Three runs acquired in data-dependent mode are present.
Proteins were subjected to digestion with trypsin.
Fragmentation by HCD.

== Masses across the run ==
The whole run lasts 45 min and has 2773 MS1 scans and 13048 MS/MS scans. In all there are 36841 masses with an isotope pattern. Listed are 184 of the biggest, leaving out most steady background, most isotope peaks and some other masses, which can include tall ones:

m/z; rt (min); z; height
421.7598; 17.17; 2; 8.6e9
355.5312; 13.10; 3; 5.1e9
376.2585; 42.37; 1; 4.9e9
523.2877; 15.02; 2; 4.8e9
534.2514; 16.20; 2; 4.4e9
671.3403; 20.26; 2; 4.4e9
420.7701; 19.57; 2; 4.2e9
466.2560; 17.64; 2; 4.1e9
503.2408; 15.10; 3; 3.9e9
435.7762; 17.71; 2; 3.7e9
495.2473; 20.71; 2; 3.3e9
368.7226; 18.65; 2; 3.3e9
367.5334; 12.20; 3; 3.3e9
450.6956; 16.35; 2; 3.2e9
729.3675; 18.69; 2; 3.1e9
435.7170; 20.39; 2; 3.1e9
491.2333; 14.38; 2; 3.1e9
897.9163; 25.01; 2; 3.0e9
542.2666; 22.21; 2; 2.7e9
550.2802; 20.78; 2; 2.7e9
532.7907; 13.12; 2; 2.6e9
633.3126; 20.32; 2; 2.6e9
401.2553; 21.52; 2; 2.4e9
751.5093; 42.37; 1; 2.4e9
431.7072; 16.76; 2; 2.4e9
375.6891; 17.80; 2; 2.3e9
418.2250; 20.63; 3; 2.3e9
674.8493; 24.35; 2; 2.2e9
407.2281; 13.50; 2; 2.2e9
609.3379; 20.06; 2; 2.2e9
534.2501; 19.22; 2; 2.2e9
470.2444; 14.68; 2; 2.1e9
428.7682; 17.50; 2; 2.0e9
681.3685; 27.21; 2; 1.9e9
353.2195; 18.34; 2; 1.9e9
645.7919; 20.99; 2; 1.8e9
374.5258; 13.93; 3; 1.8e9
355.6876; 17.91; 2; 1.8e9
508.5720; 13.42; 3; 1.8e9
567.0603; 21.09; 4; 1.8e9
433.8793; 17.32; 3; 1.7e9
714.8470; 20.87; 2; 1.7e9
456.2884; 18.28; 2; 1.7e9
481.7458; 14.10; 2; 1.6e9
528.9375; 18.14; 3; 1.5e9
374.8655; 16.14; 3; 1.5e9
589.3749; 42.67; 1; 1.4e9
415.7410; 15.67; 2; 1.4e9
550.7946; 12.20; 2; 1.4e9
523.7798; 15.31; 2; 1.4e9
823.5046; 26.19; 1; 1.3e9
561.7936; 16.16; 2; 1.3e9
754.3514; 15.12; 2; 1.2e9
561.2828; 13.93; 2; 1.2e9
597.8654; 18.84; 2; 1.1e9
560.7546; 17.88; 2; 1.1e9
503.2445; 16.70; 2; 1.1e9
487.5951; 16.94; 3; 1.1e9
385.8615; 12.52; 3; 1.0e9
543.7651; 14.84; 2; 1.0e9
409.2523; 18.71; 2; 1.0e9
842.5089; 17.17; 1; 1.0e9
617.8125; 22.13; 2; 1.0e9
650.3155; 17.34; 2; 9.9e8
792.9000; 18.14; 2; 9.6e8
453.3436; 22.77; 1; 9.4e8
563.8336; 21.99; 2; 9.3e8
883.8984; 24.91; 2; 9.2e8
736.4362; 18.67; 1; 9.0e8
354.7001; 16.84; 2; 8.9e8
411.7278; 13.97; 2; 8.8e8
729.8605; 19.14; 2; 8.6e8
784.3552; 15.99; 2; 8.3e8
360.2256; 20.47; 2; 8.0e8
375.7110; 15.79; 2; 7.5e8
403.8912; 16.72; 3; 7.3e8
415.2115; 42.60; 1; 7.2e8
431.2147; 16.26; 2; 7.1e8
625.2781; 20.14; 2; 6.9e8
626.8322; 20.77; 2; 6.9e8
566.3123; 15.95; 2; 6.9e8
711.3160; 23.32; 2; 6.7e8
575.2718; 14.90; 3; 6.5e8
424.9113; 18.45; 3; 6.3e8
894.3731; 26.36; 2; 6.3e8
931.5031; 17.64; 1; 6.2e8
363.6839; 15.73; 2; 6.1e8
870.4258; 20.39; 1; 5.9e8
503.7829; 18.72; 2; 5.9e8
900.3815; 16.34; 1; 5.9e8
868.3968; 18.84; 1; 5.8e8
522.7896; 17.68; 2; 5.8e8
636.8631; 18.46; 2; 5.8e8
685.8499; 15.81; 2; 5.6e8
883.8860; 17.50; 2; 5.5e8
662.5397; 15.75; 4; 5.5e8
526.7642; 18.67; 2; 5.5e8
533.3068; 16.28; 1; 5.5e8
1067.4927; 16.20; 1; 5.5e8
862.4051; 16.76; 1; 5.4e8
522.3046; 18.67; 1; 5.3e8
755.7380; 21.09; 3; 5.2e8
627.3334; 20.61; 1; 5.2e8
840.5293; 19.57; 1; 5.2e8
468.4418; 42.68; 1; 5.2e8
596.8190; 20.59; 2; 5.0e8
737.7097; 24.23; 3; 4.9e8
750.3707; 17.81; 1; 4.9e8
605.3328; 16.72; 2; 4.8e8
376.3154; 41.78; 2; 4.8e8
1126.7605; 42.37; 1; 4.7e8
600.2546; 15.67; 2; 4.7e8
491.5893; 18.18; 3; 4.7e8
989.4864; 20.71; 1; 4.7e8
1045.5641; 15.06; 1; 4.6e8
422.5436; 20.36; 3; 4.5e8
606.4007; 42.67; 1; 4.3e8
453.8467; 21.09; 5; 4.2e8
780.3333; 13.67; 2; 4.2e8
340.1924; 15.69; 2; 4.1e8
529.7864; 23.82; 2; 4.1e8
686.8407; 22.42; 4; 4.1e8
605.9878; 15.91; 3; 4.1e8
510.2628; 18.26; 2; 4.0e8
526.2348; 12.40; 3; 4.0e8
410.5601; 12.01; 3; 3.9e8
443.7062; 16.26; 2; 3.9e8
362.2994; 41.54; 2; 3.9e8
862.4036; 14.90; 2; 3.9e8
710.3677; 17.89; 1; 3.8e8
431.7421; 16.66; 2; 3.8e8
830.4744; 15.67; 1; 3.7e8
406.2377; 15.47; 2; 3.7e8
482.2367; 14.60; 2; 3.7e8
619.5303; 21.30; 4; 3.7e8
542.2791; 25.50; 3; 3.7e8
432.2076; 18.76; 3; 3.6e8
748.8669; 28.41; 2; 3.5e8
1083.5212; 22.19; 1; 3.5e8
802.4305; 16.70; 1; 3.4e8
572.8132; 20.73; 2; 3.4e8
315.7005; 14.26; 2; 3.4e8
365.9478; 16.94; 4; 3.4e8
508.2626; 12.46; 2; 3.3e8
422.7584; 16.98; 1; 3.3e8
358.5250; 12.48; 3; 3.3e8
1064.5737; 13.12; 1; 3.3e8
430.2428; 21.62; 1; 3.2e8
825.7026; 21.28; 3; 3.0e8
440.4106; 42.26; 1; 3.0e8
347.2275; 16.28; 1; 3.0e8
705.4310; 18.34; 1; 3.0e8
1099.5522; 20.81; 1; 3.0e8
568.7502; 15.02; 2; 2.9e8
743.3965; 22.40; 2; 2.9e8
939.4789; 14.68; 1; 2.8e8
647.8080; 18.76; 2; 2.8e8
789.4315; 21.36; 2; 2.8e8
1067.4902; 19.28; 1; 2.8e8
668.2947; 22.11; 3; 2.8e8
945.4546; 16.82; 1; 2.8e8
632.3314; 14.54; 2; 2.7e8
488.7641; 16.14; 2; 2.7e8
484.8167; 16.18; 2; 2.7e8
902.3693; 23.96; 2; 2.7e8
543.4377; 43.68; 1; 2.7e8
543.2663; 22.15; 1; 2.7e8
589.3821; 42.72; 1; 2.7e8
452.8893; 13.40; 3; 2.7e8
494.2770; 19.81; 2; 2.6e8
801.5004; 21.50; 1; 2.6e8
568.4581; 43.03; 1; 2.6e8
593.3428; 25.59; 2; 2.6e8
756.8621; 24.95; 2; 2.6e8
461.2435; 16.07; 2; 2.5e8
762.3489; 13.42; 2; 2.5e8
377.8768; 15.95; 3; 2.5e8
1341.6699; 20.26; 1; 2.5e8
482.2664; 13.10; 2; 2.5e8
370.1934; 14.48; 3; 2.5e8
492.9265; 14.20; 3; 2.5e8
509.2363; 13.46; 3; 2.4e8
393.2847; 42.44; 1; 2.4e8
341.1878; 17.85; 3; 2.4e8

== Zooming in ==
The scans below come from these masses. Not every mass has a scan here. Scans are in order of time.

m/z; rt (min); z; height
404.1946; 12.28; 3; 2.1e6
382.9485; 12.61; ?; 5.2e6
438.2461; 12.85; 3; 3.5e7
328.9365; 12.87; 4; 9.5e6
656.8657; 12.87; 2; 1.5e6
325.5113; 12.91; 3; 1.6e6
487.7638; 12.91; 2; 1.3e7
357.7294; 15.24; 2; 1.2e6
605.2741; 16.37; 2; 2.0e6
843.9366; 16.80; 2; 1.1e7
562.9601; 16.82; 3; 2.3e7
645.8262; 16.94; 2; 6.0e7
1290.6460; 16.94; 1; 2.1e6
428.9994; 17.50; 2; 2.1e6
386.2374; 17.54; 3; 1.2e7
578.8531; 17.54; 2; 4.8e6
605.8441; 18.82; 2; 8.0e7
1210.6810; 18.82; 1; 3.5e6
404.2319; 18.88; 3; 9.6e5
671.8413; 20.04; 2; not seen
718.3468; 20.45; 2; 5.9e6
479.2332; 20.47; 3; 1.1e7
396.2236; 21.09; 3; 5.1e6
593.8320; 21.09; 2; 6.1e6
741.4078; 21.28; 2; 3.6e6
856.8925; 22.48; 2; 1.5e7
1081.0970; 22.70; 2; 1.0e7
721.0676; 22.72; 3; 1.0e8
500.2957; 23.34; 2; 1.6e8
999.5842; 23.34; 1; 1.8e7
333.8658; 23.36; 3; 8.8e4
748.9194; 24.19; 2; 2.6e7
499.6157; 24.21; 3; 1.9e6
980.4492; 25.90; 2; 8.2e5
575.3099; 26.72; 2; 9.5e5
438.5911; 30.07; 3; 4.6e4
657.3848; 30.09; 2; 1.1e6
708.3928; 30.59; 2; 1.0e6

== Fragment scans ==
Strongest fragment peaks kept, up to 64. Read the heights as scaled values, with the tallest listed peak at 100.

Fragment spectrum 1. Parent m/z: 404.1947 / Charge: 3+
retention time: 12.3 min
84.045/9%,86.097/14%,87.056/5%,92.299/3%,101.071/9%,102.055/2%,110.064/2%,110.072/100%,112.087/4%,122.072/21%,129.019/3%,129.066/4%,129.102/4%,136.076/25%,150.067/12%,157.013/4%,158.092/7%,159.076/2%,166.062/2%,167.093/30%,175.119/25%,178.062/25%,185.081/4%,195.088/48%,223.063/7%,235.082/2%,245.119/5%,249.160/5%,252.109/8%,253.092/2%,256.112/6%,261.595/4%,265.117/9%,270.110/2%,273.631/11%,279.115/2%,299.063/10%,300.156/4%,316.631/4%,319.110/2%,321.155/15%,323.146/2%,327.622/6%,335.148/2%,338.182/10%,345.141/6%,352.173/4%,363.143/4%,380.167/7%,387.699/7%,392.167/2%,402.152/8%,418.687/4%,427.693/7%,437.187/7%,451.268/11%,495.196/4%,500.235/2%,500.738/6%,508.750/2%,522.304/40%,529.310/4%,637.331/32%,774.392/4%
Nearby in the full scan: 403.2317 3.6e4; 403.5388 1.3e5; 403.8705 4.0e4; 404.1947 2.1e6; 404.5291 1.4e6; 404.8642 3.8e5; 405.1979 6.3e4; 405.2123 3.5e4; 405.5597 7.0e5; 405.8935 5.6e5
Fragment ions: 175.119 (y_1) | 338.182 (y_2) | 451.268 (y_3) | 522.304 (y_4) | 637.331 (y_5) | 774.392 (y_6) | 387.699 (y_6^2) | 508.750 (y_9^2) | 195.088 (b_2) | 252.109 (b_3) | 323.146 (b_4) | 437.187 (b_5) | 345.141 (b_7^2) | 158.092 (y_1-NH3) | 321.155 (y_2-NH3) | 500.235 (y_9-NH3^2) | 279.115 (b_6-NH3^2) | 167.093 (a_2) | 101.071 (int. GA-CO) | 129.066 (int. GA) | 253.092 (int. HD) | 300.156 (int. DAL) | 380.167 (int. HGAN) | 86.097 (L/I immonium) | 87.056 (N immonium) | 110.072 (H immonium) | 112.087 (R-NH3 immonium) | 136.076 (Y immonium)
Rank 1: GHGANHDALYR
Chance of being right: 0.99

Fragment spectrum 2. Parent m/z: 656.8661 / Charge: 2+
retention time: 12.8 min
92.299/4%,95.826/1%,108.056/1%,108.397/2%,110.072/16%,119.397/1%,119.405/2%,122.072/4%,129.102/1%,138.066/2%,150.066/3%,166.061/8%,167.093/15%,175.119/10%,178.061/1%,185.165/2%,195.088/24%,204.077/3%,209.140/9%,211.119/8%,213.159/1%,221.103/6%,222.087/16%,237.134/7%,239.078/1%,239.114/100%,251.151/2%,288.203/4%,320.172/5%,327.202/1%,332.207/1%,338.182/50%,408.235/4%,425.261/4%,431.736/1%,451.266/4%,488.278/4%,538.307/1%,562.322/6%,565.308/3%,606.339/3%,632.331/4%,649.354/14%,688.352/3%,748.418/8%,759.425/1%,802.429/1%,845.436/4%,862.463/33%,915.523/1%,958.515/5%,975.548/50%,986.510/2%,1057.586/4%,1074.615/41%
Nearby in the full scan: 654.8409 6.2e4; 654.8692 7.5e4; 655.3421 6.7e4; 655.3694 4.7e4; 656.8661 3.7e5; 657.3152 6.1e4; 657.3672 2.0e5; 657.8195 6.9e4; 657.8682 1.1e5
Fragment ions: 175.119 (y_1) | 288.203 (y_2) | 425.261 (y_3) | 562.322 (y_4) | 649.354 (y_5) | 748.418 (y_6) | 862.463 (y_7) | 431.736 (y_7^2) | 975.548 (y_8) | 488.278 (y_8^2) | 1074.615 (y_9) | 606.339 (y_10^2) | 239.114 (b_2) | 338.182 (b_3) | 451.266 (b_4) | 565.308 (b_5) | 408.235 (y_3-NH3) | 632.331 (y_5-NH3) | 845.436 (y_7-NH3) | 958.515 (y_8-NH3) | 1057.586 (y_9-NH3) | 221.103 (b_2-H2O) | 320.172 (b_3-H2O) | 211.119 (a_2) | 185.165 (int. VI-CO) | 209.140 (int. HV-CO) | 213.159 (int. VI) | 237.134 (int. HV) | 251.151 (int. HL) | 327.202 (int. VIN) | 110.072 (H immonium)
Rank 1: THVINVSHHLR
Chance of being right: 0.99

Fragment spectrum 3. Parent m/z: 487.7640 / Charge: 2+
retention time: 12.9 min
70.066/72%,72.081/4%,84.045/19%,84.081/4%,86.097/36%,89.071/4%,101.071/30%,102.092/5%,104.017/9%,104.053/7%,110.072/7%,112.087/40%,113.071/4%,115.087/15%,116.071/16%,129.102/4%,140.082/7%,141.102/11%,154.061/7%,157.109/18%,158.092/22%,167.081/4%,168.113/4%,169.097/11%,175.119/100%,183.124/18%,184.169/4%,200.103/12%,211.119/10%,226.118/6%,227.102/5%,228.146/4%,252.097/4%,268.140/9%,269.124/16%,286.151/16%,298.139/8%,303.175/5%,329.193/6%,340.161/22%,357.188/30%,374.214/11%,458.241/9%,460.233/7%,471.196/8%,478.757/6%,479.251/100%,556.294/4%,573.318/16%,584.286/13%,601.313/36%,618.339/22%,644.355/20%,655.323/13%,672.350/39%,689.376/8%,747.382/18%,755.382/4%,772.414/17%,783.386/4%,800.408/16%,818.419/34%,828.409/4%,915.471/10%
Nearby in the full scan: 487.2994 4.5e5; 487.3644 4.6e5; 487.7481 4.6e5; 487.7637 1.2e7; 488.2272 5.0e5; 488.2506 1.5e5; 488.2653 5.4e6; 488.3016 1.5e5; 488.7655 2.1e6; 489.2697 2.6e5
Fragment ions: 175.119 (y_1) | 303.175 (y_2) | 374.214 (y_3) | 618.339 (y_5) | 747.382 (y_6) | 818.419 (y_7) | 228.146 (b_2) | 357.188 (b_3) | 601.313 (b_5) | 672.350 (b_6) | 800.408 (b_7) | 157.109 (y_1-H2O) | 158.092 (y_1-NH3) | 286.151 (y_2-NH3) | 211.119 (b_2-NH3) | 340.161 (b_3-NH3) | 584.286 (b_5-NH3) | 655.323 (b_6-NH3) | 783.386 (b_7-NH3) | 329.193 (a_3) | 573.318 (a_5) | 644.355 (a_6) | 772.414 (a_7) | 478.757 (prec-H2O^2) | 479.251 (prec-NH3^2) | 200.103 (int. AQ) | 84.045 (E-H2O immonium) | 86.097 (L/I immonium) | 101.071 (Q immonium) | 104.053 (M immonium) | 112.087 (R-NH3 immonium)
Rank 1: RAEMLAQR
Chance of being right: 0.99

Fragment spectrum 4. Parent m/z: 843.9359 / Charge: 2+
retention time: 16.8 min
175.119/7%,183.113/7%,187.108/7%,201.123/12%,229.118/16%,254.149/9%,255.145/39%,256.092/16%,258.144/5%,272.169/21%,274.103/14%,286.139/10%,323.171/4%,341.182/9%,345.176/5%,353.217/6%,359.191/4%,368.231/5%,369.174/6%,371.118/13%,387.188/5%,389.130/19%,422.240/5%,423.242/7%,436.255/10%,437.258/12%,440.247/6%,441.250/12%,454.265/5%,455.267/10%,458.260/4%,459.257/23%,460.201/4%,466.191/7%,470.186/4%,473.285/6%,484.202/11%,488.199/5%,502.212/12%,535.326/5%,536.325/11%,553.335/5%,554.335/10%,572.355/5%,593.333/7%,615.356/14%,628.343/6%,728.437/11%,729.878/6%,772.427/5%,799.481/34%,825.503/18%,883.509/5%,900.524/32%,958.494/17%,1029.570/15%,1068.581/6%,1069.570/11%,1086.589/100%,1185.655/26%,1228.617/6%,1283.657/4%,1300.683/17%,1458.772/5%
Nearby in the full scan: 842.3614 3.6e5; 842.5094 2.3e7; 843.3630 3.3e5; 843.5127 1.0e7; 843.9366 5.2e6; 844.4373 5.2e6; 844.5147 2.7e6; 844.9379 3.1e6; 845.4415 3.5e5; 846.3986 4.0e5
Fragment ions: 459.257 (y_4) | 615.356 (y_5) | 728.437 (y_6) | 799.481 (y_7) | 900.524 (y_8) | 1029.570 (y_9) | 1086.589 (y_10) | 1185.655 (y_11) | 593.333 (y_11^2) | 1300.683 (y_12) | 1458.772 (y_14) | 729.878 (y_14^2) | 229.118 (b_2) | 286.139 (b_3) | 387.188 (b_4) | 502.212 (b_5) | 1228.617 (b_12) | 345.176 (y_3-NH3) | 441.250 (y_4-H2O) | 883.509 (y_8-NH3) | 1068.581 (y_10-H2O) | 1069.570 (y_10-NH3) | 1283.657 (y_12-NH3) | 369.174 (b_4-H2O) | 484.202 (b_5-H2O) | 201.123 (a_2) | 258.144 (a_3) | 359.191 (a_4) | 256.092 (int. DGT-H2O) | 274.103 (int. DGT) | 389.130 (int. DGTD)
Rank 1: LDGTDVGETALRPSQK
Chance of being right: 0.99

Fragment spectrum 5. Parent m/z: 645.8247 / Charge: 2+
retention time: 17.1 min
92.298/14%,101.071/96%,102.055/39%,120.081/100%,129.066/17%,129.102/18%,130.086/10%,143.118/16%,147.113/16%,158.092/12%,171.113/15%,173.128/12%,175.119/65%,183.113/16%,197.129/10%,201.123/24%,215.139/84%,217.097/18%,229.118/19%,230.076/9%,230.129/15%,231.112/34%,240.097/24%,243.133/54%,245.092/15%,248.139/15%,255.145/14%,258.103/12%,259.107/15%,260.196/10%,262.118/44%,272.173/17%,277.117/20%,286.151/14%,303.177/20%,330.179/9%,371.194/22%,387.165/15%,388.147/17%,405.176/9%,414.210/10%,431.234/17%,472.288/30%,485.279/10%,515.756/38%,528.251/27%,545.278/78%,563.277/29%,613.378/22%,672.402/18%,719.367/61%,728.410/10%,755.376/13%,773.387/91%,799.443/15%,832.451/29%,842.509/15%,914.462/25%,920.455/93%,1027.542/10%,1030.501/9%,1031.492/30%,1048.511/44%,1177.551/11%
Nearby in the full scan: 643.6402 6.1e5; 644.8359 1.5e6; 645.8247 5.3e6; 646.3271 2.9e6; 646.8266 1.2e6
Fragment ions: 175.119 (y_1) | 303.177 (y_2) | 431.234 (y_3) | 545.278 (y_4) | 773.387 (y_6) | 920.455 (y_7) | 1048.511 (y_8) | 1177.551 (y_9) | 243.133 (b_2) | 371.194 (b_3) | 158.092 (y_1-NH3) | 286.151 (y_2-NH3) | 414.210 (y_3-NH3) | 528.251 (y_4-NH3) | 755.376 (y_6-H2O) | 1030.501 (y_8-H2O) | 1031.492 (y_8-NH3) | 515.756 (y_8-H2O^2) | 215.139 (a_2) | 201.123 (int. EV-CO) | 229.118 (int. EV) | 259.107 (int. FE-H2O) | 277.117 (int. FE) | 387.165 (int. EQF-H2O) | 405.176 (int. EQF) | 101.071 (Q immonium) | 102.055 (E immonium) | 120.081 (F immonium)
Rank 1: LEQFEVNQQR
Chance of being right: 0.99
Probable second peptide in the scan: FNIDADKVNPR (2+), giving 262.118 (b_2) | 272.173 (y_2) | 485.279 (y_4) | 613.378 (y_5) | 799.443 (y_7) | 914.462 (y_8)

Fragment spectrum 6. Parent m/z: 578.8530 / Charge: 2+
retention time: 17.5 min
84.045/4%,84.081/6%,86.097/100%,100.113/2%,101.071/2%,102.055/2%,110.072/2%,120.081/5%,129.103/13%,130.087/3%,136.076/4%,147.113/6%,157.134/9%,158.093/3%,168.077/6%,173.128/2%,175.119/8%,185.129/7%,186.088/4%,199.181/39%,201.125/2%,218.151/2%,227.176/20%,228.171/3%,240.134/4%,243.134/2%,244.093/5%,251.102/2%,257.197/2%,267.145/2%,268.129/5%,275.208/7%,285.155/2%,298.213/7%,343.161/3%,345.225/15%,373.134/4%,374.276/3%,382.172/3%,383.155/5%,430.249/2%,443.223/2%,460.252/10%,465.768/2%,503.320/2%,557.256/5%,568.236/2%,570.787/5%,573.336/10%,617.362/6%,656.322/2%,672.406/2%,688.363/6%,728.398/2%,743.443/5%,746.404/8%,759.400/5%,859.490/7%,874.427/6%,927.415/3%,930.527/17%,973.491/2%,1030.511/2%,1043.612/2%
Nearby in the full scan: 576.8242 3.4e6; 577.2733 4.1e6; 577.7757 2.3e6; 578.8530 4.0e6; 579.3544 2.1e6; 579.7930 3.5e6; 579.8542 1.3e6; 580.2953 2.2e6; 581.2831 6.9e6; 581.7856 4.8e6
Fragment ions: 147.113 (y_1) | 275.208 (y_2) | 374.276 (y_3) | 503.320 (y_4) | 617.362 (y_5) | 746.404 (y_6) | 859.490 (y_7) | 430.249 (y_7^2) | 930.527 (y_8) | 465.768 (y_8^2) | 1043.612 (y_9) | 227.176 (b_2) | 298.213 (b_3) | 129.103 (y_1-H2O) | 130.087 (y_1-NH3) | 257.197 (y_2-H2O) | 728.398 (y_6-H2O) | 199.181 (a_2) | 157.134 (int. LA-CO) | 185.129 (int. LA) | 228.171 (int. VK) | 243.134 (int. LE) | 244.093 (int. EN) | 343.161 (int. NEV) | 373.134 (int. ENE) | 84.045 (E-H2O immonium) | 84.081 (K-NH3 immonium) | 86.097 (L/I immonium) | 102.055 (E immonium)
Rank 1: LLALENEVKK
Chance of being right: 0.99

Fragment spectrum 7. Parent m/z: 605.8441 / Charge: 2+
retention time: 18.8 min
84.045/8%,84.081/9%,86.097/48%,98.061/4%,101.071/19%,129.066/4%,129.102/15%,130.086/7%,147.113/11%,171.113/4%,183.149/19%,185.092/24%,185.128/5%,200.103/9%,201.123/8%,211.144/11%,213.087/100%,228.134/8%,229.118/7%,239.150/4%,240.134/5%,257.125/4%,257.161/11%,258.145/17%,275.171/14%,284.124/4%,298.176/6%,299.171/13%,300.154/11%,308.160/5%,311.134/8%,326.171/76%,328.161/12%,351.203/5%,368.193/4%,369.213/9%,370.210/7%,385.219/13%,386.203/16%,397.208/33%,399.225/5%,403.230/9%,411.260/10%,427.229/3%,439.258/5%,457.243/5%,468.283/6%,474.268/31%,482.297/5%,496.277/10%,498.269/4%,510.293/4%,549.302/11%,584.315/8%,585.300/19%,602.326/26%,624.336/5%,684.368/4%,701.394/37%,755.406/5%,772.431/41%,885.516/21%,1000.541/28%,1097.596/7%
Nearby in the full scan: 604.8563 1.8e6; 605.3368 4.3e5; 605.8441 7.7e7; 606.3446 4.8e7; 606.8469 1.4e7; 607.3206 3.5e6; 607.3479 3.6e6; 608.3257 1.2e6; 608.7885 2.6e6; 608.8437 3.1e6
Fragment ions: 147.113 (y_1) | 275.171 (y_2) | 403.230 (y_3) | 474.268 (y_4) | 602.326 (y_5) | 701.394 (y_6) | 351.203 (y_6^2) | 772.431 (y_7) | 885.516 (y_8) | 1000.541 (y_9) | 1097.596 (y_10) | 549.302 (y_10^2) | 211.144 (b_2) | 326.171 (b_3) | 439.258 (b_4) | 510.293 (b_5) | 129.102 (y_1-H2O) | 130.086 (y_1-NH3) | 257.161 (y_2-H2O) | 258.145 (y_2-NH3) | 385.219 (y_3-H2O) | 386.203 (y_3-NH3) | 457.243 (y_4-NH3) | 585.300 (y_5-NH3) | 684.368 (y_6-NH3) | 755.406 (y_7-NH3) | 308.160 (b_3-H2O) | 183.149 (a_2) | 298.176 (a_3) | 411.260 (a_4) | 482.297 (a_5) | 171.113 (int. AV) | 185.092 (int. PD-CO) | 185.128 (int. LA) | 200.103 (int. QA) | 201.123 (int. DL-CO) | 213.087 (int. PD) | 228.134 (int. VQ) | 229.118 (int. DL) | 257.125 (int. QQ) | 299.171 (int. AVQ) | 300.154 (int. DLA) | 328.161 (int. QAQ) | 370.210 (int. AVQA) | 397.208 (int. PDLA) | 399.225 (int. DLAV) | 427.229 (int. VQAQ) | 496.277 (int. PDLAV) | 624.336 (int. PDLAVQ) | 84.045 (Q-NH3 immonium) | 84.081 (K-NH3 immonium) | 86.097 (L/I immonium) | 101.071 (Q immonium)
Rank 1: LPDLAVQAQQK
Chance of being right: 0.99

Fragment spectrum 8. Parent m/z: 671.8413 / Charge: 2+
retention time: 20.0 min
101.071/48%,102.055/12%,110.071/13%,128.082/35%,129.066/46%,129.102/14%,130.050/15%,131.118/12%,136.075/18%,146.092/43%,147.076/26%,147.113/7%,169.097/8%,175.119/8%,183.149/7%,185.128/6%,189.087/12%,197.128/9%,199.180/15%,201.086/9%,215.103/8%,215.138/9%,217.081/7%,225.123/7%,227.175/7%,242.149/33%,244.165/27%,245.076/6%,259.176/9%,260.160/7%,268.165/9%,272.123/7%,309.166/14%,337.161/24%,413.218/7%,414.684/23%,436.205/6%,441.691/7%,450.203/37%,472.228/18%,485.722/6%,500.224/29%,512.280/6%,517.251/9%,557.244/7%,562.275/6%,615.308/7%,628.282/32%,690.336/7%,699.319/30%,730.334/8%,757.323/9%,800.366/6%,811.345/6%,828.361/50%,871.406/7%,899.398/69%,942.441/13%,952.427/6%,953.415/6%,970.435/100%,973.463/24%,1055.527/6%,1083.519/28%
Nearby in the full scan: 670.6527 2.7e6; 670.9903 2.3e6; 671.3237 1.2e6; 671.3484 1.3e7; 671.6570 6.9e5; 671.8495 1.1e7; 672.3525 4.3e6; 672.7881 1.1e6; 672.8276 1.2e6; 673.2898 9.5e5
Fragment ions: 147.076 (y_1) | 260.160 (y_2) | 337.161 (b_4) | 500.224 (b_5) | 628.282 (b_6) | 699.319 (b_7) | 828.361 (b_8) | 414.684 (b_8^2) | 899.398 (b_9) | 450.203 (b_9^2) | 970.435 (b_10) | 485.722 (b_10^2) | 1083.519 (b_11) | 129.066 (y_1-H2O) | 130.050 (y_1-NH3) | 242.149 (y_2-H2O) | 441.691 (b_9-NH3^2) | 952.427 (b_10-H2O) | 953.415 (b_10-NH3) | 309.166 (a_4) | 472.228 (a_5) | 800.366 (a_8) | 871.406 (a_9) | 942.441 (a_10) | 1055.527 (a_11) | 185.128 (int. AL) | 199.180 (int. LL-CO) | 201.086 (int. AE) | 227.175 (int. LL) | 272.123 (int. AEA) | 101.071 (Q immonium) | 102.055 (E immonium) | 110.071 (H immonium) | 136.075 (Y immonium)
Rank 1: AAGHYQAEAALLQ
Chance of being right: 0.99

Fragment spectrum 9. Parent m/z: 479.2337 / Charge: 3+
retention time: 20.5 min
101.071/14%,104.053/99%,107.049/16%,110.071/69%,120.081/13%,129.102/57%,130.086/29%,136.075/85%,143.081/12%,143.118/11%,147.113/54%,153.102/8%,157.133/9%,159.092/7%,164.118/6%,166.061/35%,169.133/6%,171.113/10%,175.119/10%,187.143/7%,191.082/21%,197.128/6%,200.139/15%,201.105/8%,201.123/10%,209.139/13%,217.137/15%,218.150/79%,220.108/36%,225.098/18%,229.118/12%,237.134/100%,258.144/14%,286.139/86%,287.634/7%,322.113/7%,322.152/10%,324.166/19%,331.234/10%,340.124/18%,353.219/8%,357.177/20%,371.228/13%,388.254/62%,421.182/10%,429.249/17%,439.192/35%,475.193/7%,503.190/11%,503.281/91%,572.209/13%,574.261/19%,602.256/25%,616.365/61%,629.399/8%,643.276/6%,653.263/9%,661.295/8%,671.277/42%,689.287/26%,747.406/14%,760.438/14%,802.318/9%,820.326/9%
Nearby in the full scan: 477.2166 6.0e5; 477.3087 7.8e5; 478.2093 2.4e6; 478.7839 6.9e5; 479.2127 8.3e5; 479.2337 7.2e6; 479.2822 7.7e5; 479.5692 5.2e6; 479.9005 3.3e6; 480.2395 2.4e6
Fragment ions: 147.113 (y_1) | 218.150 (y_2) | 331.234 (y_3) | 388.254 (y_4) | 503.281 (y_5) | 616.365 (y_6) | 747.406 (y_7) | 237.134 (b_2) | 324.166 (b_3) | 439.192 (b_4) | 602.256 (b_5) | 689.287 (b_6) | 820.326 (b_7) | 129.102 (y_1-H2O) | 130.086 (y_1-NH3) | 200.139 (y_2-H2O) | 201.123 (y_2-NH3) | 371.228 (y_4-NH3) | 421.182 (b_4-H2O) | 671.277 (b_6-H2O) | 802.318 (b_7-H2O) | 209.139 (a_2) | 574.261 (a_5) | 661.295 (a_6) | 143.118 (int. GL-CO) | 171.113 (int. GL) | 225.098 (int. HS) | 229.118 (int. ID) | 286.139 (int. IDG) | 322.113 (int. HSD-H2O) | 340.124 (int. HSD) | 357.177 (int. DGLA) | 503.190 (int. HSDY) | 104.053 (M immonium) | 110.071 (H immonium) | 136.075 (Y immonium)
Rank 1: VHSDYSMIDGLAK
Chance of being right: 0.99

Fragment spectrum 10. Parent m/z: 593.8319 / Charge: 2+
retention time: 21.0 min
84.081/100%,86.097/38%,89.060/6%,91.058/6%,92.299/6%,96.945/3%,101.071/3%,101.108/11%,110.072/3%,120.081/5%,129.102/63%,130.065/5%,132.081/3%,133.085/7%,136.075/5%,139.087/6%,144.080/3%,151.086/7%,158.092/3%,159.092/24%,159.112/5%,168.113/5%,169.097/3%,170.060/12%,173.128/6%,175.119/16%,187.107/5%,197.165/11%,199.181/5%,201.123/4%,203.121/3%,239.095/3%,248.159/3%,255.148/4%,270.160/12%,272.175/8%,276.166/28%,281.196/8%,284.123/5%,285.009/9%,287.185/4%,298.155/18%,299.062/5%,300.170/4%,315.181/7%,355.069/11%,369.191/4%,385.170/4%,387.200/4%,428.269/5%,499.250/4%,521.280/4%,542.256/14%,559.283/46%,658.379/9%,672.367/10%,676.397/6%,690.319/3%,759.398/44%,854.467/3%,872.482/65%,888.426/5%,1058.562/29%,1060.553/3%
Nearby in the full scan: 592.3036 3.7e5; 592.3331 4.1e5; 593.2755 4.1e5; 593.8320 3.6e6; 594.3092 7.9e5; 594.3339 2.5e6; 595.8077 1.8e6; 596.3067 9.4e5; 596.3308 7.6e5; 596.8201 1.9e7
Fragment ions: 175.119 (y_1) | 276.166 (y_2) | 559.283 (y_5) | 672.367 (y_6) | 759.398 (y_7) | 872.482 (y_8) | 1058.562 (y_9) | 315.181 (b_2) | 428.269 (b_3) | 158.092 (y_1-NH3) | 387.200 (y_3-H2O) | 542.256 (y_5-NH3) | 854.467 (y_8-H2O) | 298.155 (b_2-NH3) | 101.108 (a_1) | 287.185 (a_2) | 173.128 (int. LS-CO) | 201.123 (int. LS) | 272.175 (int. WL-CO) | 284.123 (int. PGE) | 300.170 (int. WL) | 385.170 (int. PGET) | 84.081 (K-NH3 immonium) | 86.097 (L/I immonium) | 159.092 (W immonium)
Rank 1: KWLSLPGETR
Chance of being right: 0.99

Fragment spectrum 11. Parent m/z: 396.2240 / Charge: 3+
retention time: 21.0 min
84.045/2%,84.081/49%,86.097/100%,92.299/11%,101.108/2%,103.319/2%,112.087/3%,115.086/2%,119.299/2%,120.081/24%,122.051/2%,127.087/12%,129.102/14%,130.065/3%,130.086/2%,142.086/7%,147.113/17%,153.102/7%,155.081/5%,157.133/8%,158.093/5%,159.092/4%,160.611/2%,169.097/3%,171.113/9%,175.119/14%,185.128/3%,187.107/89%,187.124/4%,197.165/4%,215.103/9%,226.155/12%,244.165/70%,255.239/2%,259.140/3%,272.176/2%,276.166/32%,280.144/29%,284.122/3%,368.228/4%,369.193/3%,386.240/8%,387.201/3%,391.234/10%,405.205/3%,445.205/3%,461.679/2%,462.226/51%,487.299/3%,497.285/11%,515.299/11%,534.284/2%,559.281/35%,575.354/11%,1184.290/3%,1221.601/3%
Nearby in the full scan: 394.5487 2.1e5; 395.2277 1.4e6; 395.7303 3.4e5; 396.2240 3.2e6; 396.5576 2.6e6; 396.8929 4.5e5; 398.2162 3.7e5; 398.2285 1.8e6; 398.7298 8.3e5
Same neutral mass as scan 10, in a different charge state and at about the same time. Recurring here: that scan's y_1, y_2 and y_5.
Fragment ions: 175.119 (y_1) | 276.166 (y_2) | 405.205 (y_3) | 462.226 (y_4) | 559.281 (y_5) | 280.144 (y_5^2) | 158.093 (b_2^2) | 515.299 (b_4) | 259.140 (y_2-NH3) | 387.201 (y_3-H2O) | 445.205 (y_4-NH3) | 497.285 (b_4-H2O) | 101.108 (a_1) | 487.299 (a_4) | 127.087 (int. PG-CO) | 155.081 (int. PG) | 284.122 (int. PGE) | 84.045 (E-H2O immonium) | 84.081 (K-NH3 immonium) | 86.097 (L/I immonium) | 112.087 (R-NH3 immonium) | 159.092 (W immonium)
Rank 1: KWLSLPGETR
Chance of being right: 0.99

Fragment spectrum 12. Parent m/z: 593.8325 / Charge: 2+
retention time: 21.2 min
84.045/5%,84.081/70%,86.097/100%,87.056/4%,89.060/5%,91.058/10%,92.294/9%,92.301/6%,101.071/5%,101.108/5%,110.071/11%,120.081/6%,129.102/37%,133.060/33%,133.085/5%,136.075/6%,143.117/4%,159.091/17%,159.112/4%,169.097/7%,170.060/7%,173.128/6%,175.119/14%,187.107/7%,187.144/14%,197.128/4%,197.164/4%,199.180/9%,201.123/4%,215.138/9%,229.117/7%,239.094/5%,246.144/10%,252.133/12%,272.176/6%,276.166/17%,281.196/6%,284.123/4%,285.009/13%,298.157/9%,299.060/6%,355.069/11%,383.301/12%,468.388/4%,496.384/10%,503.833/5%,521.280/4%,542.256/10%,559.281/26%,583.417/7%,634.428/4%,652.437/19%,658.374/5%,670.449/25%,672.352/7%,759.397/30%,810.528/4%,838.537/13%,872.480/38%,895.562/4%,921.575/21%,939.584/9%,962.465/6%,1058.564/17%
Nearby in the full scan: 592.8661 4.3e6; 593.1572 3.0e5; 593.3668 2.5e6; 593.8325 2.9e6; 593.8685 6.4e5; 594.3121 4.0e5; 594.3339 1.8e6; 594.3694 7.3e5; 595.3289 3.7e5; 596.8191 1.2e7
The same neutral mass as scan 11, at another charge and at about the same time. Shared peaks include scan 11's y_1, y_2 and y_5.
Fragment ions: 175.119 (y_1) | 276.166 (y_2) | 559.281 (y_5) | 759.397 (y_7) | 872.480 (y_8) | 1058.564 (y_9) | 542.256 (y_5-NH3) | 298.157 (b_2-NH3) | 101.108 (a_1) | 284.123 (int. PGE) | 84.045 (E-H2O immonium) | 84.081 (K-NH3 immonium) | 86.097 (L/I immonium) | 159.091 (W immonium)
Rank 1: KWLSLPGETR
Chance of being right: 0.99

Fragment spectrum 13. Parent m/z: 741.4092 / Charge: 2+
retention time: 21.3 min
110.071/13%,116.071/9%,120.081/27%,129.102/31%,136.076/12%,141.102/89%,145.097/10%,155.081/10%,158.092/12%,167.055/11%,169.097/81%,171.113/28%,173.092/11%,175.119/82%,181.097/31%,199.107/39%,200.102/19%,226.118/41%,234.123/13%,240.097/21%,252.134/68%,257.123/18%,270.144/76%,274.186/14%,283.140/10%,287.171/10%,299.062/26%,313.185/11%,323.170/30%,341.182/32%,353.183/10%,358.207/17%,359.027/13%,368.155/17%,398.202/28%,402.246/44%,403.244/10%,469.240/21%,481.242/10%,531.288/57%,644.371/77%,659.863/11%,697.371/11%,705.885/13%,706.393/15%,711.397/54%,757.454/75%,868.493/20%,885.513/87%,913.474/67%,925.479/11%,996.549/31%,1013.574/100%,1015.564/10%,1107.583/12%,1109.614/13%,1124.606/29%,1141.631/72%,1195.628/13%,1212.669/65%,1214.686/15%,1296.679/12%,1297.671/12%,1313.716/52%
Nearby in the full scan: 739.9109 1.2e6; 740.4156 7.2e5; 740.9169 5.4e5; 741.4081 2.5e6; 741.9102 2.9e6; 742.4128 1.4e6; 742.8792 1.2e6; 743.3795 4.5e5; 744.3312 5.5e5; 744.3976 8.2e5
Fragment ions: 175.119 (y_1) | 274.186 (y_2) | 402.246 (y_3) | 531.288 (y_4) | 644.371 (y_5) | 757.454 (y_6) | 885.513 (y_7) | 1013.574 (y_8) | 1141.631 (y_9) | 1212.669 (y_10) | 1313.716 (y_11) | 705.885 (y_12^2) | 169.097 (b_2) | 270.144 (b_3) | 341.182 (b_4) | 469.240 (b_5) | 158.092 (y_1-NH3) | 868.493 (y_7-NH3) | 996.549 (y_8-NH3) | 1124.606 (y_9-NH3) | 1296.679 (y_11-NH3) | 697.371 (y_12-NH3^2) | 252.134 (b_3-H2O) | 323.170 (b_4-H2O) | 141.102 (a_2) | 313.185 (a_4) | 145.097 (int. TA-CO) | 155.081 (int. TA-H2O) | 171.113 (int. PT-CO) | 173.092 (int. TA) | 181.097 (int. PT-H2O) | 199.107 (int. PT) | 200.102 (int. AQ) | 257.123 (int. QQ) | 398.202 (int. PTAQ) | 706.393 (y_12^2 13C)
Rank 1: APTAQQQLLEQVR
Chance of being right: 0.99

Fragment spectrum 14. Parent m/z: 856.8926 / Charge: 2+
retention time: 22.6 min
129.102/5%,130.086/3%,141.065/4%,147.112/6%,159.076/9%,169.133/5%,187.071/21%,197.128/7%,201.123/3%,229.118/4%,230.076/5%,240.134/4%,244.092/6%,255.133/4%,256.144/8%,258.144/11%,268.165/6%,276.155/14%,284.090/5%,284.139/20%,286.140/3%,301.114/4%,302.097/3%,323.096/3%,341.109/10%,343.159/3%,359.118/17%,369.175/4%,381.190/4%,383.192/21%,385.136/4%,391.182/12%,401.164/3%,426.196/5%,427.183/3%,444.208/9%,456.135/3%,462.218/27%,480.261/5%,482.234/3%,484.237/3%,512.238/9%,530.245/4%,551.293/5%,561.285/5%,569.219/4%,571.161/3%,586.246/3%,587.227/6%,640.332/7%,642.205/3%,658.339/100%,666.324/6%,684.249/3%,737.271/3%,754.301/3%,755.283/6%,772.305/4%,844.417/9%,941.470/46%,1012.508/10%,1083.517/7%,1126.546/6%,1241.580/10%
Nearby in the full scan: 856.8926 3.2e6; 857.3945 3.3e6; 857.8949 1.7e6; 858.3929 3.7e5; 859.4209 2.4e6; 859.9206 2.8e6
Fragment ions: 147.112 (y_1) | 276.155 (y_2) | 391.182 (y_3) | 462.218 (y_4) | 561.285 (y_5) | 658.339 (y_6) | 844.417 (y_7) | 941.470 (y_8) | 1012.508 (y_9) | 1126.546 (y_10) | 1241.580 (y_11) | 187.071 (b_2) | 244.092 (b_3) | 359.118 (b_4) | 587.227 (b_6) | 772.305 (b_8) | 129.102 (y_1-H2O) | 130.086 (y_1-NH3) | 258.144 (y_2-H2O) | 444.208 (y_4-H2O) | 640.332 (y_6-H2O) | 341.109 (b_4-H2O) | 569.219 (b_6-H2O) | 684.249 (b_7-NH3) | 754.301 (b_8-H2O) | 755.283 (b_8-NH3) | 159.076 (a_2) | 169.133 (int. PV-CO) | 197.128 (int. PV) | 201.123 (int. DI-CO) | 229.118 (int. DI) | 230.076 (int. DN) | 256.144 (int. PW-CO) | 268.165 (int. PVA) | 284.139 (int. PW) | 286.140 (int. GDI) | 301.114 (int. DNA) | 302.097 (int. EGD) | 343.159 (int. IDN) | 381.190 (int. PWP) | 383.192 (int. PVAD) | 401.164 (int. GDID) | 480.261 (int. PWPV) | 551.293 (int. PWPVA) | 666.324 (int. PWPVAD)
Rank 1: GEGDIDNAPWPVADEK
Chance of being right: 0.99

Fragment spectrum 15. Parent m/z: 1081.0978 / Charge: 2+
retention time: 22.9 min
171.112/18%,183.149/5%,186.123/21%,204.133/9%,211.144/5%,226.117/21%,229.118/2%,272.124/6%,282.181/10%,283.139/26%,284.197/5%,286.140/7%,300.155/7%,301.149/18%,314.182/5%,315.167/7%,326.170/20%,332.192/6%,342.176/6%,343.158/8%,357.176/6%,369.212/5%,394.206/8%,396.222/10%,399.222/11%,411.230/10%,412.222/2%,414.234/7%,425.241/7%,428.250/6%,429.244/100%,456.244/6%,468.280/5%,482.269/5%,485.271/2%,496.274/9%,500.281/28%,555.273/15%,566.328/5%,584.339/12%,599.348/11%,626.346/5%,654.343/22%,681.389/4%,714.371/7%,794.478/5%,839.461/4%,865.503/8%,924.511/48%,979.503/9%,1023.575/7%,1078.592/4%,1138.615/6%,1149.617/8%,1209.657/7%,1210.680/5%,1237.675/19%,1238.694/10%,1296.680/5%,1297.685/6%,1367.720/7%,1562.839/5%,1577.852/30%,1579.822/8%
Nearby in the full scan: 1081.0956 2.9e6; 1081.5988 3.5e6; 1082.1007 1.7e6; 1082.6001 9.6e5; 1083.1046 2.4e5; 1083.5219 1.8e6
Fragment ions: 204.133 (y_2) | 332.192 (y_3) | 429.244 (y_4) | 500.281 (y_5) | 599.348 (y_6) | 714.371 (y_7) | 924.511 (y_9) | 1023.575 (y_10) | 1209.657 (y_12) | 1296.680 (y_13) | 1367.720 (y_14) | 1577.852 (y_16) | 171.112 (b_2) | 284.197 (b_3) | 399.222 (b_4) | 456.244 (b_5) | 584.339 (b_6) | 681.389 (b_7) | 794.478 (b_8) | 865.503 (b_9) | 1138.615 (b_12) | 1237.675 (b_13) | 1562.839 (b_16) | 186.123 (y_2-H2O) | 314.182 (y_3-H2O) | 315.167 (y_3-NH3) | 412.222 (y_4-NH3) | 566.328 (b_6-H2O) | 496.274 (b_11-H2O^2) | 428.250 (a_5) | 183.149 (int. PL-CO) | 211.144 (int. PL) | 226.117 (int. PQ) | 229.118 (int. LD) | 282.181 (int. PLA) | 283.139 (int. PQG) | 286.140 (int. LDG) | 300.155 (int. ALD) | 301.149 (int. DGK) | 326.170 (int. EVP) | 357.176 (int. ALDG) | 369.212 (int. PLAS) | 396.222 (int. VAPQ) | 414.234 (int. LDGK) | 425.241 (int. VPLD) | 555.273 (int. PLASGE) | 1297.685 (y_13 13C)
Rank 1: VALDGKPLASGEVPLDVAPQGK
Chance of being right: 0.99

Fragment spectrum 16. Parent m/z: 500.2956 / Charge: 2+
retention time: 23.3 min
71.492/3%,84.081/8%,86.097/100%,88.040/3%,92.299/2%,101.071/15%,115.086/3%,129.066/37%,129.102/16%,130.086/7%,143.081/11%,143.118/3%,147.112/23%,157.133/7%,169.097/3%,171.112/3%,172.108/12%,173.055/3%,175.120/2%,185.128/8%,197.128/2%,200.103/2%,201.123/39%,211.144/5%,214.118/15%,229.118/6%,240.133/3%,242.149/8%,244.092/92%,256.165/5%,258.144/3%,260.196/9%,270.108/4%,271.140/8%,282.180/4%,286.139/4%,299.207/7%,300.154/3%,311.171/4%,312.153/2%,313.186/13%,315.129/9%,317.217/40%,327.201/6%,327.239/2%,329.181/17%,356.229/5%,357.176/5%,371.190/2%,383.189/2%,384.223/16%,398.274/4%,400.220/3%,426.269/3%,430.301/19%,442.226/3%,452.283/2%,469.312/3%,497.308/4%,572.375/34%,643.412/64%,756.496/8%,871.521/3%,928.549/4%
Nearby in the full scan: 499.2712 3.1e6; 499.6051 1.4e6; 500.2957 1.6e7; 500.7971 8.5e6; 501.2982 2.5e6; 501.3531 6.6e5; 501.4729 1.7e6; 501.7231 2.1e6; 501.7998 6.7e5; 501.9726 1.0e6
Fragment ions: 147.112 (y_1) | 260.196 (y_2) | 317.217 (y_3) | 430.301 (y_4) | 572.375 (y_6) | 643.412 (y_7) | 756.496 (y_8) | 871.521 (y_9) | 928.549 (y_10) | 129.066 (b_2) | 244.092 (b_3) | 357.176 (b_4) | 129.102 (y_1-H2O) | 130.086 (y_1-NH3) | 299.207 (y_3-H2O) | 101.071 (a_2) | 329.181 (a_4) | 115.086 (int. AA-CO) | 143.081 (int. AA) | 143.118 (int. IG-CO) | 157.133 (int. IA-CO) | 171.112 (int. IG) | 173.055 (int. GD) | 185.128 (int. IA) | 201.123 (int. DI-CO) | 214.118 (int. AAA) | 229.118 (int. DI) | 242.149 (int. AIG) | 256.165 (int. IAA) | 286.139 (int. GDI) | 300.154 (int. DIA) | 313.186 (int. AAIG) | 327.201 (int. IAAA) | 371.190 (int. DIAA) | 84.081 (K-NH3 immonium) | 86.097 (L/I immonium) | 88.040 (D immonium)
Rank 1: AGDIAAAIGLK
Chance of being right: 0.99

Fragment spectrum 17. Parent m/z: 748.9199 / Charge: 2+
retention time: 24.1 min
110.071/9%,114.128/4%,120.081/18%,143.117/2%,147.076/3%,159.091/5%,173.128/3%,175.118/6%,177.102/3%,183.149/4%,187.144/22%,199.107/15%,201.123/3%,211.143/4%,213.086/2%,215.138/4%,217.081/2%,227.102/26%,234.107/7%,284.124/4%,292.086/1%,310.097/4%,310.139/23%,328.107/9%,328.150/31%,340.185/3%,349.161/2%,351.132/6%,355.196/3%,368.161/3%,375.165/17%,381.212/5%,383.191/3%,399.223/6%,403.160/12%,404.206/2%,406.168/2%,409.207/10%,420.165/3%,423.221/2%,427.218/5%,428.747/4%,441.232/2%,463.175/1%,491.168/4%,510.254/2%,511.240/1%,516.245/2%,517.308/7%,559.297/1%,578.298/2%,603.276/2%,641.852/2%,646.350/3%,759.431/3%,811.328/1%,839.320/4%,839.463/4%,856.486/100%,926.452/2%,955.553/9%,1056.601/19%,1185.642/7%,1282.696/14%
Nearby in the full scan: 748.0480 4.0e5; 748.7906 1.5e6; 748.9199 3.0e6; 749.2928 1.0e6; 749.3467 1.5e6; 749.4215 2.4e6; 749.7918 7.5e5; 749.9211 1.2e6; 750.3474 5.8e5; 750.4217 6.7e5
Fragment ions: 175.118 (y_1) | 517.308 (y_4) | 646.350 (y_5) | 759.431 (y_6) | 856.486 (y_7) | 428.747 (y_7^2) | 955.553 (y_8) | 1056.601 (y_9) | 1185.642 (y_10) | 1282.696 (y_11) | 641.852 (y_11^2) | 215.138 (b_2) | 441.232 (b_4) | 839.463 (y_7-NH3) | 423.221 (b_4-H2O) | 187.144 (a_2) | 173.128 (int. TV-CO) | 183.149 (int. LP-CO) | 199.107 (int. PE-CO) | 201.123 (int. TV) | 211.143 (int. LP) | 227.102 (int. PE) | 310.139 (int. PET-H2O) | 328.150 (int. PET) | 340.185 (int. LPE) | 427.218 (int. PETV)
Rank 1: TLPETVPLETLQR
Chance of being right: 0.99

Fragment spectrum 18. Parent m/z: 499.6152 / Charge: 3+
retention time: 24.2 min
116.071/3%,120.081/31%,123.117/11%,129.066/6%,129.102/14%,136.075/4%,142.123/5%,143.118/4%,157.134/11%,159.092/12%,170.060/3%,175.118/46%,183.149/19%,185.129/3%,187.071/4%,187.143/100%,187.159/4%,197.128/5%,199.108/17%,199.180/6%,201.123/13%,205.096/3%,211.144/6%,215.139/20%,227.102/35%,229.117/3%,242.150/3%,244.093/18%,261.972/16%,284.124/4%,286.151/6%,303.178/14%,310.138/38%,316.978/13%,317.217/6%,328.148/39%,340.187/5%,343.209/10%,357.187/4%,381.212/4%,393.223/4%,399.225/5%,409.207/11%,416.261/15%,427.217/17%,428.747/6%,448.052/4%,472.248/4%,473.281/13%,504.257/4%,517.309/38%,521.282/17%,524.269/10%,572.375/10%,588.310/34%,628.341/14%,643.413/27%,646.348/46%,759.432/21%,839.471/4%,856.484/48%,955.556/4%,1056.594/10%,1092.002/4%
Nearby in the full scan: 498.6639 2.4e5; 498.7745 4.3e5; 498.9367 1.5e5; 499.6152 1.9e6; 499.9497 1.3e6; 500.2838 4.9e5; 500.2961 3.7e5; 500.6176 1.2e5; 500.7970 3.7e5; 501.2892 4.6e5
The same neutral mass as scan 17, in a different charge state and at about the same time. Recurring here: scan 17's y_1, y_4, y_5, y_6, y_7, y_7^2, y_8 and y_9.
Fragment ions: 175.118 (y_1) | 303.178 (y_2) | 416.261 (y_3) | 517.309 (y_4) | 646.348 (y_5) | 759.432 (y_6) | 856.484 (y_7) | 428.747 (y_7^2) | 955.556 (y_8) | 1056.594 (y_9) | 215.139 (b_2) | 286.151 (y_2-NH3) | 628.341 (y_5-H2O) | 197.128 (b_2-H2O) | 524.269 (b_5-H2O) | 187.143 (a_2) | 183.149 (int. LP-CO) | 199.108 (int. PE-CO) | 201.123 (int. TV) | 211.144 (int. LP) | 227.102 (int. PE) | 242.150 (int. LQ) | 310.138 (int. PET-H2O) | 328.148 (int. PET) | 340.187 (int. LPE) | 427.217 (int. PETV)
Rank 1: TLPETVPLETLQR
Chance of being right: 0.99

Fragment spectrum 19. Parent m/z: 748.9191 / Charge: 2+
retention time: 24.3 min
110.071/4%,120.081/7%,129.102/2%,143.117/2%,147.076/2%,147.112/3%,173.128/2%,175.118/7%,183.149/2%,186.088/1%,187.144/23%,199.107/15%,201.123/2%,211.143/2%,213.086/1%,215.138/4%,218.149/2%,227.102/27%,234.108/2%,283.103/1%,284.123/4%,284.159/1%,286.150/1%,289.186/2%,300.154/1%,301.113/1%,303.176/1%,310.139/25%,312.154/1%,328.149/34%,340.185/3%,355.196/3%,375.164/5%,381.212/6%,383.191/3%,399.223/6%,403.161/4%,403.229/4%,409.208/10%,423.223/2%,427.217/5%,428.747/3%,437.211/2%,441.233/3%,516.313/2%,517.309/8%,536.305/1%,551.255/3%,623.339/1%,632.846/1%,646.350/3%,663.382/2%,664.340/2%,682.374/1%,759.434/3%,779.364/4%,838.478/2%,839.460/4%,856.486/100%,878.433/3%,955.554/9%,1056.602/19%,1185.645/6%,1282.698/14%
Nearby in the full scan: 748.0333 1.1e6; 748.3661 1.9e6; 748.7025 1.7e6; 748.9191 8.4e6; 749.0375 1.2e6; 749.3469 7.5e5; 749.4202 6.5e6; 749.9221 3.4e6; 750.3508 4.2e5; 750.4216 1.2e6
The same neutral mass as scan 18, in a different charge state and at about the same time. Recurring here: scan 18's y_2, y_4, y_5, y_6, y_7, y_7^2, y_8 and y_9.
Fragment ions: 175.118 (y_1) | 303.176 (y_2) | 517.309 (y_4) | 646.350 (y_5) | 759.434 (y_6) | 856.486 (y_7) | 428.747 (y_7^2) | 955.554 (y_8) | 1056.602 (y_9) | 1185.645 (y_10) | 1282.698 (y_11) | 215.138 (b_2) | 441.233 (b_4) | 286.150 (y_2-NH3) | 838.478 (y_7-H2O) | 839.460 (y_7-NH3) | 632.846 (y_11-H2O^2) | 423.223 (b_4-H2O) | 623.339 (b_6-H2O) | 187.144 (a_2) | 173.128 (int. TV-CO) | 183.149 (int. LP-CO) | 199.107 (int. PE-CO) | 201.123 (int. TV) | 211.143 (int. LP) | 227.102 (int. PE) | 310.139 (int. PET-H2O) | 328.149 (int. PET) | 340.185 (int. LPE) | 427.217 (int. PETV) | 682.374 (int. PLETLQ)
Rank 1: TLPETVPLETLQR
Chance of being right: 0.99

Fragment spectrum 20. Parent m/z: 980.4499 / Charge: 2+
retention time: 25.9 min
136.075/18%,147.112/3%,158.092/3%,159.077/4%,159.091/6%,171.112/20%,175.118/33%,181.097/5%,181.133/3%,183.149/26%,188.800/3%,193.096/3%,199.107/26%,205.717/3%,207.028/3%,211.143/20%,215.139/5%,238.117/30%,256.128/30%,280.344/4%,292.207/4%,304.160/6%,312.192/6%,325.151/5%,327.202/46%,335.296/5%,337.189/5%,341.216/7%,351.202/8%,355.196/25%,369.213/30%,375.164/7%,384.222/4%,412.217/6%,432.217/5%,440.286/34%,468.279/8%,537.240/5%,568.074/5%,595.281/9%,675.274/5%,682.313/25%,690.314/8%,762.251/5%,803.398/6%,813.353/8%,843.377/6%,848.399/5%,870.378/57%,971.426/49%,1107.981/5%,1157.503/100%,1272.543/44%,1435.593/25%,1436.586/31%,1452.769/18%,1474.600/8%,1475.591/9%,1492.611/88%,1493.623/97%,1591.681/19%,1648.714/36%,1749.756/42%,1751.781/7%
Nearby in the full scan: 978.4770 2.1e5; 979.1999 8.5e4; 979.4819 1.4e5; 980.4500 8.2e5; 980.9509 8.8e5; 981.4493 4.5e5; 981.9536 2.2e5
Fragment ions: 175.118 (y_1) | 304.160 (y_2) | 432.217 (y_3) | 595.281 (y_4) | 682.313 (y_5) | 813.353 (y_6) | 870.378 (y_7) | 971.426 (y_8) | 1157.503 (y_9) | 1272.543 (y_10) | 1435.593 (y_11) | 1492.611 (y_12) | 1591.681 (y_13) | 1648.714 (y_14) | 1749.756 (y_15) | 211.143 (b_2) | 312.192 (b_3) | 369.213 (b_4) | 468.279 (b_5) | 803.398 (b_8) | 158.092 (y_1-NH3) | 1474.600 (y_12-H2O) | 1475.591 (y_12-NH3) | 351.202 (b_4-H2O) | 183.149 (a_2) | 341.216 (a_4) | 440.286 (a_5) | 159.077 (int. TG) | 171.112 (int. PT-CO) | 181.097 (int. PT-H2O) | 199.107 (int. PT) | 238.117 (int. PTG-H2O) | 256.128 (int. PTG) | 355.196 (int. PTGV) | 412.217 (int. PTGVG) | 136.075 (Y immonium) | 159.091 (W immonium) | 1436.586 (y_11 13C) | 1493.623 (y_12 13C)
Rank 1: LPTGVGYDWTGMSYQER
Chance of being right: 0.99

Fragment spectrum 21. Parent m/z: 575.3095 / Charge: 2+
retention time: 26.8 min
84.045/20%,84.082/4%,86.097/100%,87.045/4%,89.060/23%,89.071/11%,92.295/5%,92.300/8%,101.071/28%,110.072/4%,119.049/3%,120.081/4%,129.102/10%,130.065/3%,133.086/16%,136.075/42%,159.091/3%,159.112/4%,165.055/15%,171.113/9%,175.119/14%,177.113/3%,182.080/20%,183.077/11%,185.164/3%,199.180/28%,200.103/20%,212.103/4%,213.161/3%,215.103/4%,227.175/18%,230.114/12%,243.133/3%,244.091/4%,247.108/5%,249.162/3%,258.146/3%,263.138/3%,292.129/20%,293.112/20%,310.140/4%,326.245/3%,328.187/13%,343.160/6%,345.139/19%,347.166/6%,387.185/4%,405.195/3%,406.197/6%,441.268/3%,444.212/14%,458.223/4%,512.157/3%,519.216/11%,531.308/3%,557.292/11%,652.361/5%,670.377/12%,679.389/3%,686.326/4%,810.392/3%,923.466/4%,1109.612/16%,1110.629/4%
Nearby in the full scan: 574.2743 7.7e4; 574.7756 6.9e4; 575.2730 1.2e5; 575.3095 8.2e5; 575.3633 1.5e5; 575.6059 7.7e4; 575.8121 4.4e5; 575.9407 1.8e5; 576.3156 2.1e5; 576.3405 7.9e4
Fragment ions: 182.080 (y_1) | 310.140 (y_2) | 230.114 (b_2) | 345.139 (b_3) | 444.212 (b_4) | 557.292 (b_5) | 670.377 (b_6) | 292.129 (y_2-H2O) | 293.112 (y_2-NH3) | 212.103 (b_2-H2O) | 652.361 (b_6-H2O) | 326.245 (int. VLL) | 328.187 (int. DVL) | 343.160 (int. QDV) | 441.268 (int. DVLL) | 84.045 (Q-NH3 immonium) | 86.097 (L/I immonium) | 101.071 (Q immonium) | 136.075 (Y immonium)
Rank 1: TQDVLLVAQY
Chance of being right: 0.99

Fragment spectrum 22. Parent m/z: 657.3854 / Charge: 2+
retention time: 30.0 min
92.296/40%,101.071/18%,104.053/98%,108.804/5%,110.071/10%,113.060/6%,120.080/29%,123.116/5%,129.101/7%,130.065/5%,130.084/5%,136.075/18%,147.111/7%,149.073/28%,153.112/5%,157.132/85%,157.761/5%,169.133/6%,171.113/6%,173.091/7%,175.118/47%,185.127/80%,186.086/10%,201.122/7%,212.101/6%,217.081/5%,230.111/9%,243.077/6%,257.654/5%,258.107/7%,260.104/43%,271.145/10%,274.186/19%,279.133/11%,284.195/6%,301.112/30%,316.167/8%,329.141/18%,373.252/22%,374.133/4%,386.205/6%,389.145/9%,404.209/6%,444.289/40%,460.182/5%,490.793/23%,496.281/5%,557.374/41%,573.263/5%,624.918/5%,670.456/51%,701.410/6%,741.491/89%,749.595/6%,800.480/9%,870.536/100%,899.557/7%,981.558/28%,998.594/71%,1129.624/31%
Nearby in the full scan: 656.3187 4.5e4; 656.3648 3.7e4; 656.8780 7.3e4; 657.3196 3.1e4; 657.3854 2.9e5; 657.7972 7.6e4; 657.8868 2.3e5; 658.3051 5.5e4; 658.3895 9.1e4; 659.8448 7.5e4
Fragment ions: 175.118 (y_1) | 274.186 (y_2) | 373.252 (y_3) | 444.289 (y_4) | 557.374 (y_5) | 670.456 (y_6) | 741.491 (y_7) | 870.536 (y_8) | 998.594 (y_9) | 1129.624 (y_10) | 185.127 (b_2) | 316.167 (b_3) | 573.263 (b_5) | 981.558 (y_9-NH3) | 490.793 (y_9-H2O^2) | 157.132 (a_2) | 171.113 (int. AV) | 230.111 (int. QE-CO) | 258.107 (int. QE) | 260.104 (int. MQ) | 284.195 (int. LAV) | 329.141 (int. QEA) | 389.145 (int. MQE) | 460.182 (int. MQEA) | 101.071 (Q immonium) | 104.053 (M immonium)
Rank 1: ALMQEALLAVVR
Chance of being right: 0.99

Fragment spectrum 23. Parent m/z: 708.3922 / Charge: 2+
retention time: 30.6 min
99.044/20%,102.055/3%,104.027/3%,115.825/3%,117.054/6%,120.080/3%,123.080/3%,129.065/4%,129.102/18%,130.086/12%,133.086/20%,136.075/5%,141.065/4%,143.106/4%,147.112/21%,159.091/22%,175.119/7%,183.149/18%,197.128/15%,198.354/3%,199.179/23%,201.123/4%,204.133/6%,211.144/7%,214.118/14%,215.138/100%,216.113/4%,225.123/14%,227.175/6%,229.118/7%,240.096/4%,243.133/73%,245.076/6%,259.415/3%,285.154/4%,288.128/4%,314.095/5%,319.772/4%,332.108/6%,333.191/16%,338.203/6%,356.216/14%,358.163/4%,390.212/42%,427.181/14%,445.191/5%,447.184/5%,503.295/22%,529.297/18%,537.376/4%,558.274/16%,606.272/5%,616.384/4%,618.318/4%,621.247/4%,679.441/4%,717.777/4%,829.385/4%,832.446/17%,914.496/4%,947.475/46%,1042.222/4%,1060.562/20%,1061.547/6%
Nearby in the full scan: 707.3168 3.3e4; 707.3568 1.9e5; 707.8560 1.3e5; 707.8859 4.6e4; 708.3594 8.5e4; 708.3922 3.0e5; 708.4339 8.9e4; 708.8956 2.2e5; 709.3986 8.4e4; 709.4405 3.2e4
Fragment ions: 147.112 (y_1) | 333.191 (y_2) | 390.212 (y_3) | 503.295 (y_4) | 616.384 (y_5) | 832.446 (y_7) | 947.475 (y_8) | 1060.562 (y_9) | 243.133 (b_2) | 356.216 (b_3) | 129.102 (y_1-H2O) | 130.086 (y_1-NH3) | 225.123 (b_2-H2O) | 338.203 (b_3-H2O) | 102.055 (a_1) | 215.138 (a_2) | 199.179 (int. LL-CO) | 201.123 (int. SL) | 227.175 (int. LL) | 229.118 (int. ID) | 245.076 (int. DE) | 314.095 (int. DES-H2O) | 332.108 (int. DES) | 445.191 (int. IDES) | 159.091 (W immonium)
Rank 1: ELLIDESLIGWK
Chance of being right: 0.99

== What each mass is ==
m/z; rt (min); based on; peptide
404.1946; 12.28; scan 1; GHGANHDALYR
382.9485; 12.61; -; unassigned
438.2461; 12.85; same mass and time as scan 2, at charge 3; THVINVSHHLR
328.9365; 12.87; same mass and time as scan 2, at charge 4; THVINVSHHLR
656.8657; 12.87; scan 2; THVINVSHHLR
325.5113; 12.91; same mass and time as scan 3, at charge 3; RAEMLAQR
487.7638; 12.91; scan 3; RAEMLAQR
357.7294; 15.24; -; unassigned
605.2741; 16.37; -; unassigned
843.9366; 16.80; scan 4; LDGTDVGETALRPSQK
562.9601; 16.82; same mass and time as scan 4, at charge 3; LDGTDVGETALRPSQK
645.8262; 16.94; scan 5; LEQFEVNQQR
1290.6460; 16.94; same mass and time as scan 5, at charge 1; LEQFEVNQQR
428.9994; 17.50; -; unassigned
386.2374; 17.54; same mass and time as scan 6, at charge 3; LLALENEVKK
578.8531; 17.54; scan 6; LLALENEVKK
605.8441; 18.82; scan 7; LPDLAVQAQQK
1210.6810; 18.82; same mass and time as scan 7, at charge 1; LPDLAVQAQQK
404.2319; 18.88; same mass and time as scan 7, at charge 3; LPDLAVQAQQK
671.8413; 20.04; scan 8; AAGHYQAEAALLQ
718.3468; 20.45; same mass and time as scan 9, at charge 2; VHSDYSMIDGLAK
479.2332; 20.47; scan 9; VHSDYSMIDGLAK
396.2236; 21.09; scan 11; KWLSLPGETR
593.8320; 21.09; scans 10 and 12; KWLSLPGETR
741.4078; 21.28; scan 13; APTAQQQLLEQVR
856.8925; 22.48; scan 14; GEGDIDNAPWPVADEK
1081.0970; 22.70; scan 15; VALDGKPLASGEVPLDVAPQGK
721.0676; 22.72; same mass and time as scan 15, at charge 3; VALDGKPLASGEVPLDVAPQGK
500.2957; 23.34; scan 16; AGDIAAAIGLK
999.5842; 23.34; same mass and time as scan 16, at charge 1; AGDIAAAIGLK
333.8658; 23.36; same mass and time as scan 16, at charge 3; AGDIAAAIGLK
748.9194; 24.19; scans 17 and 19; TLPETVPLETLQR
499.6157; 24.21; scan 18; TLPETVPLETLQR
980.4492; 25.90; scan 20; LPTGVGYDWTGMSYQER
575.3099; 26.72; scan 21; TQDVLLVAQY
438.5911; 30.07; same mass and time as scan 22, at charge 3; ALMQEALLAVVR
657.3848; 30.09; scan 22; ALMQEALLAVVR
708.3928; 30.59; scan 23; ELLIDESLIGWK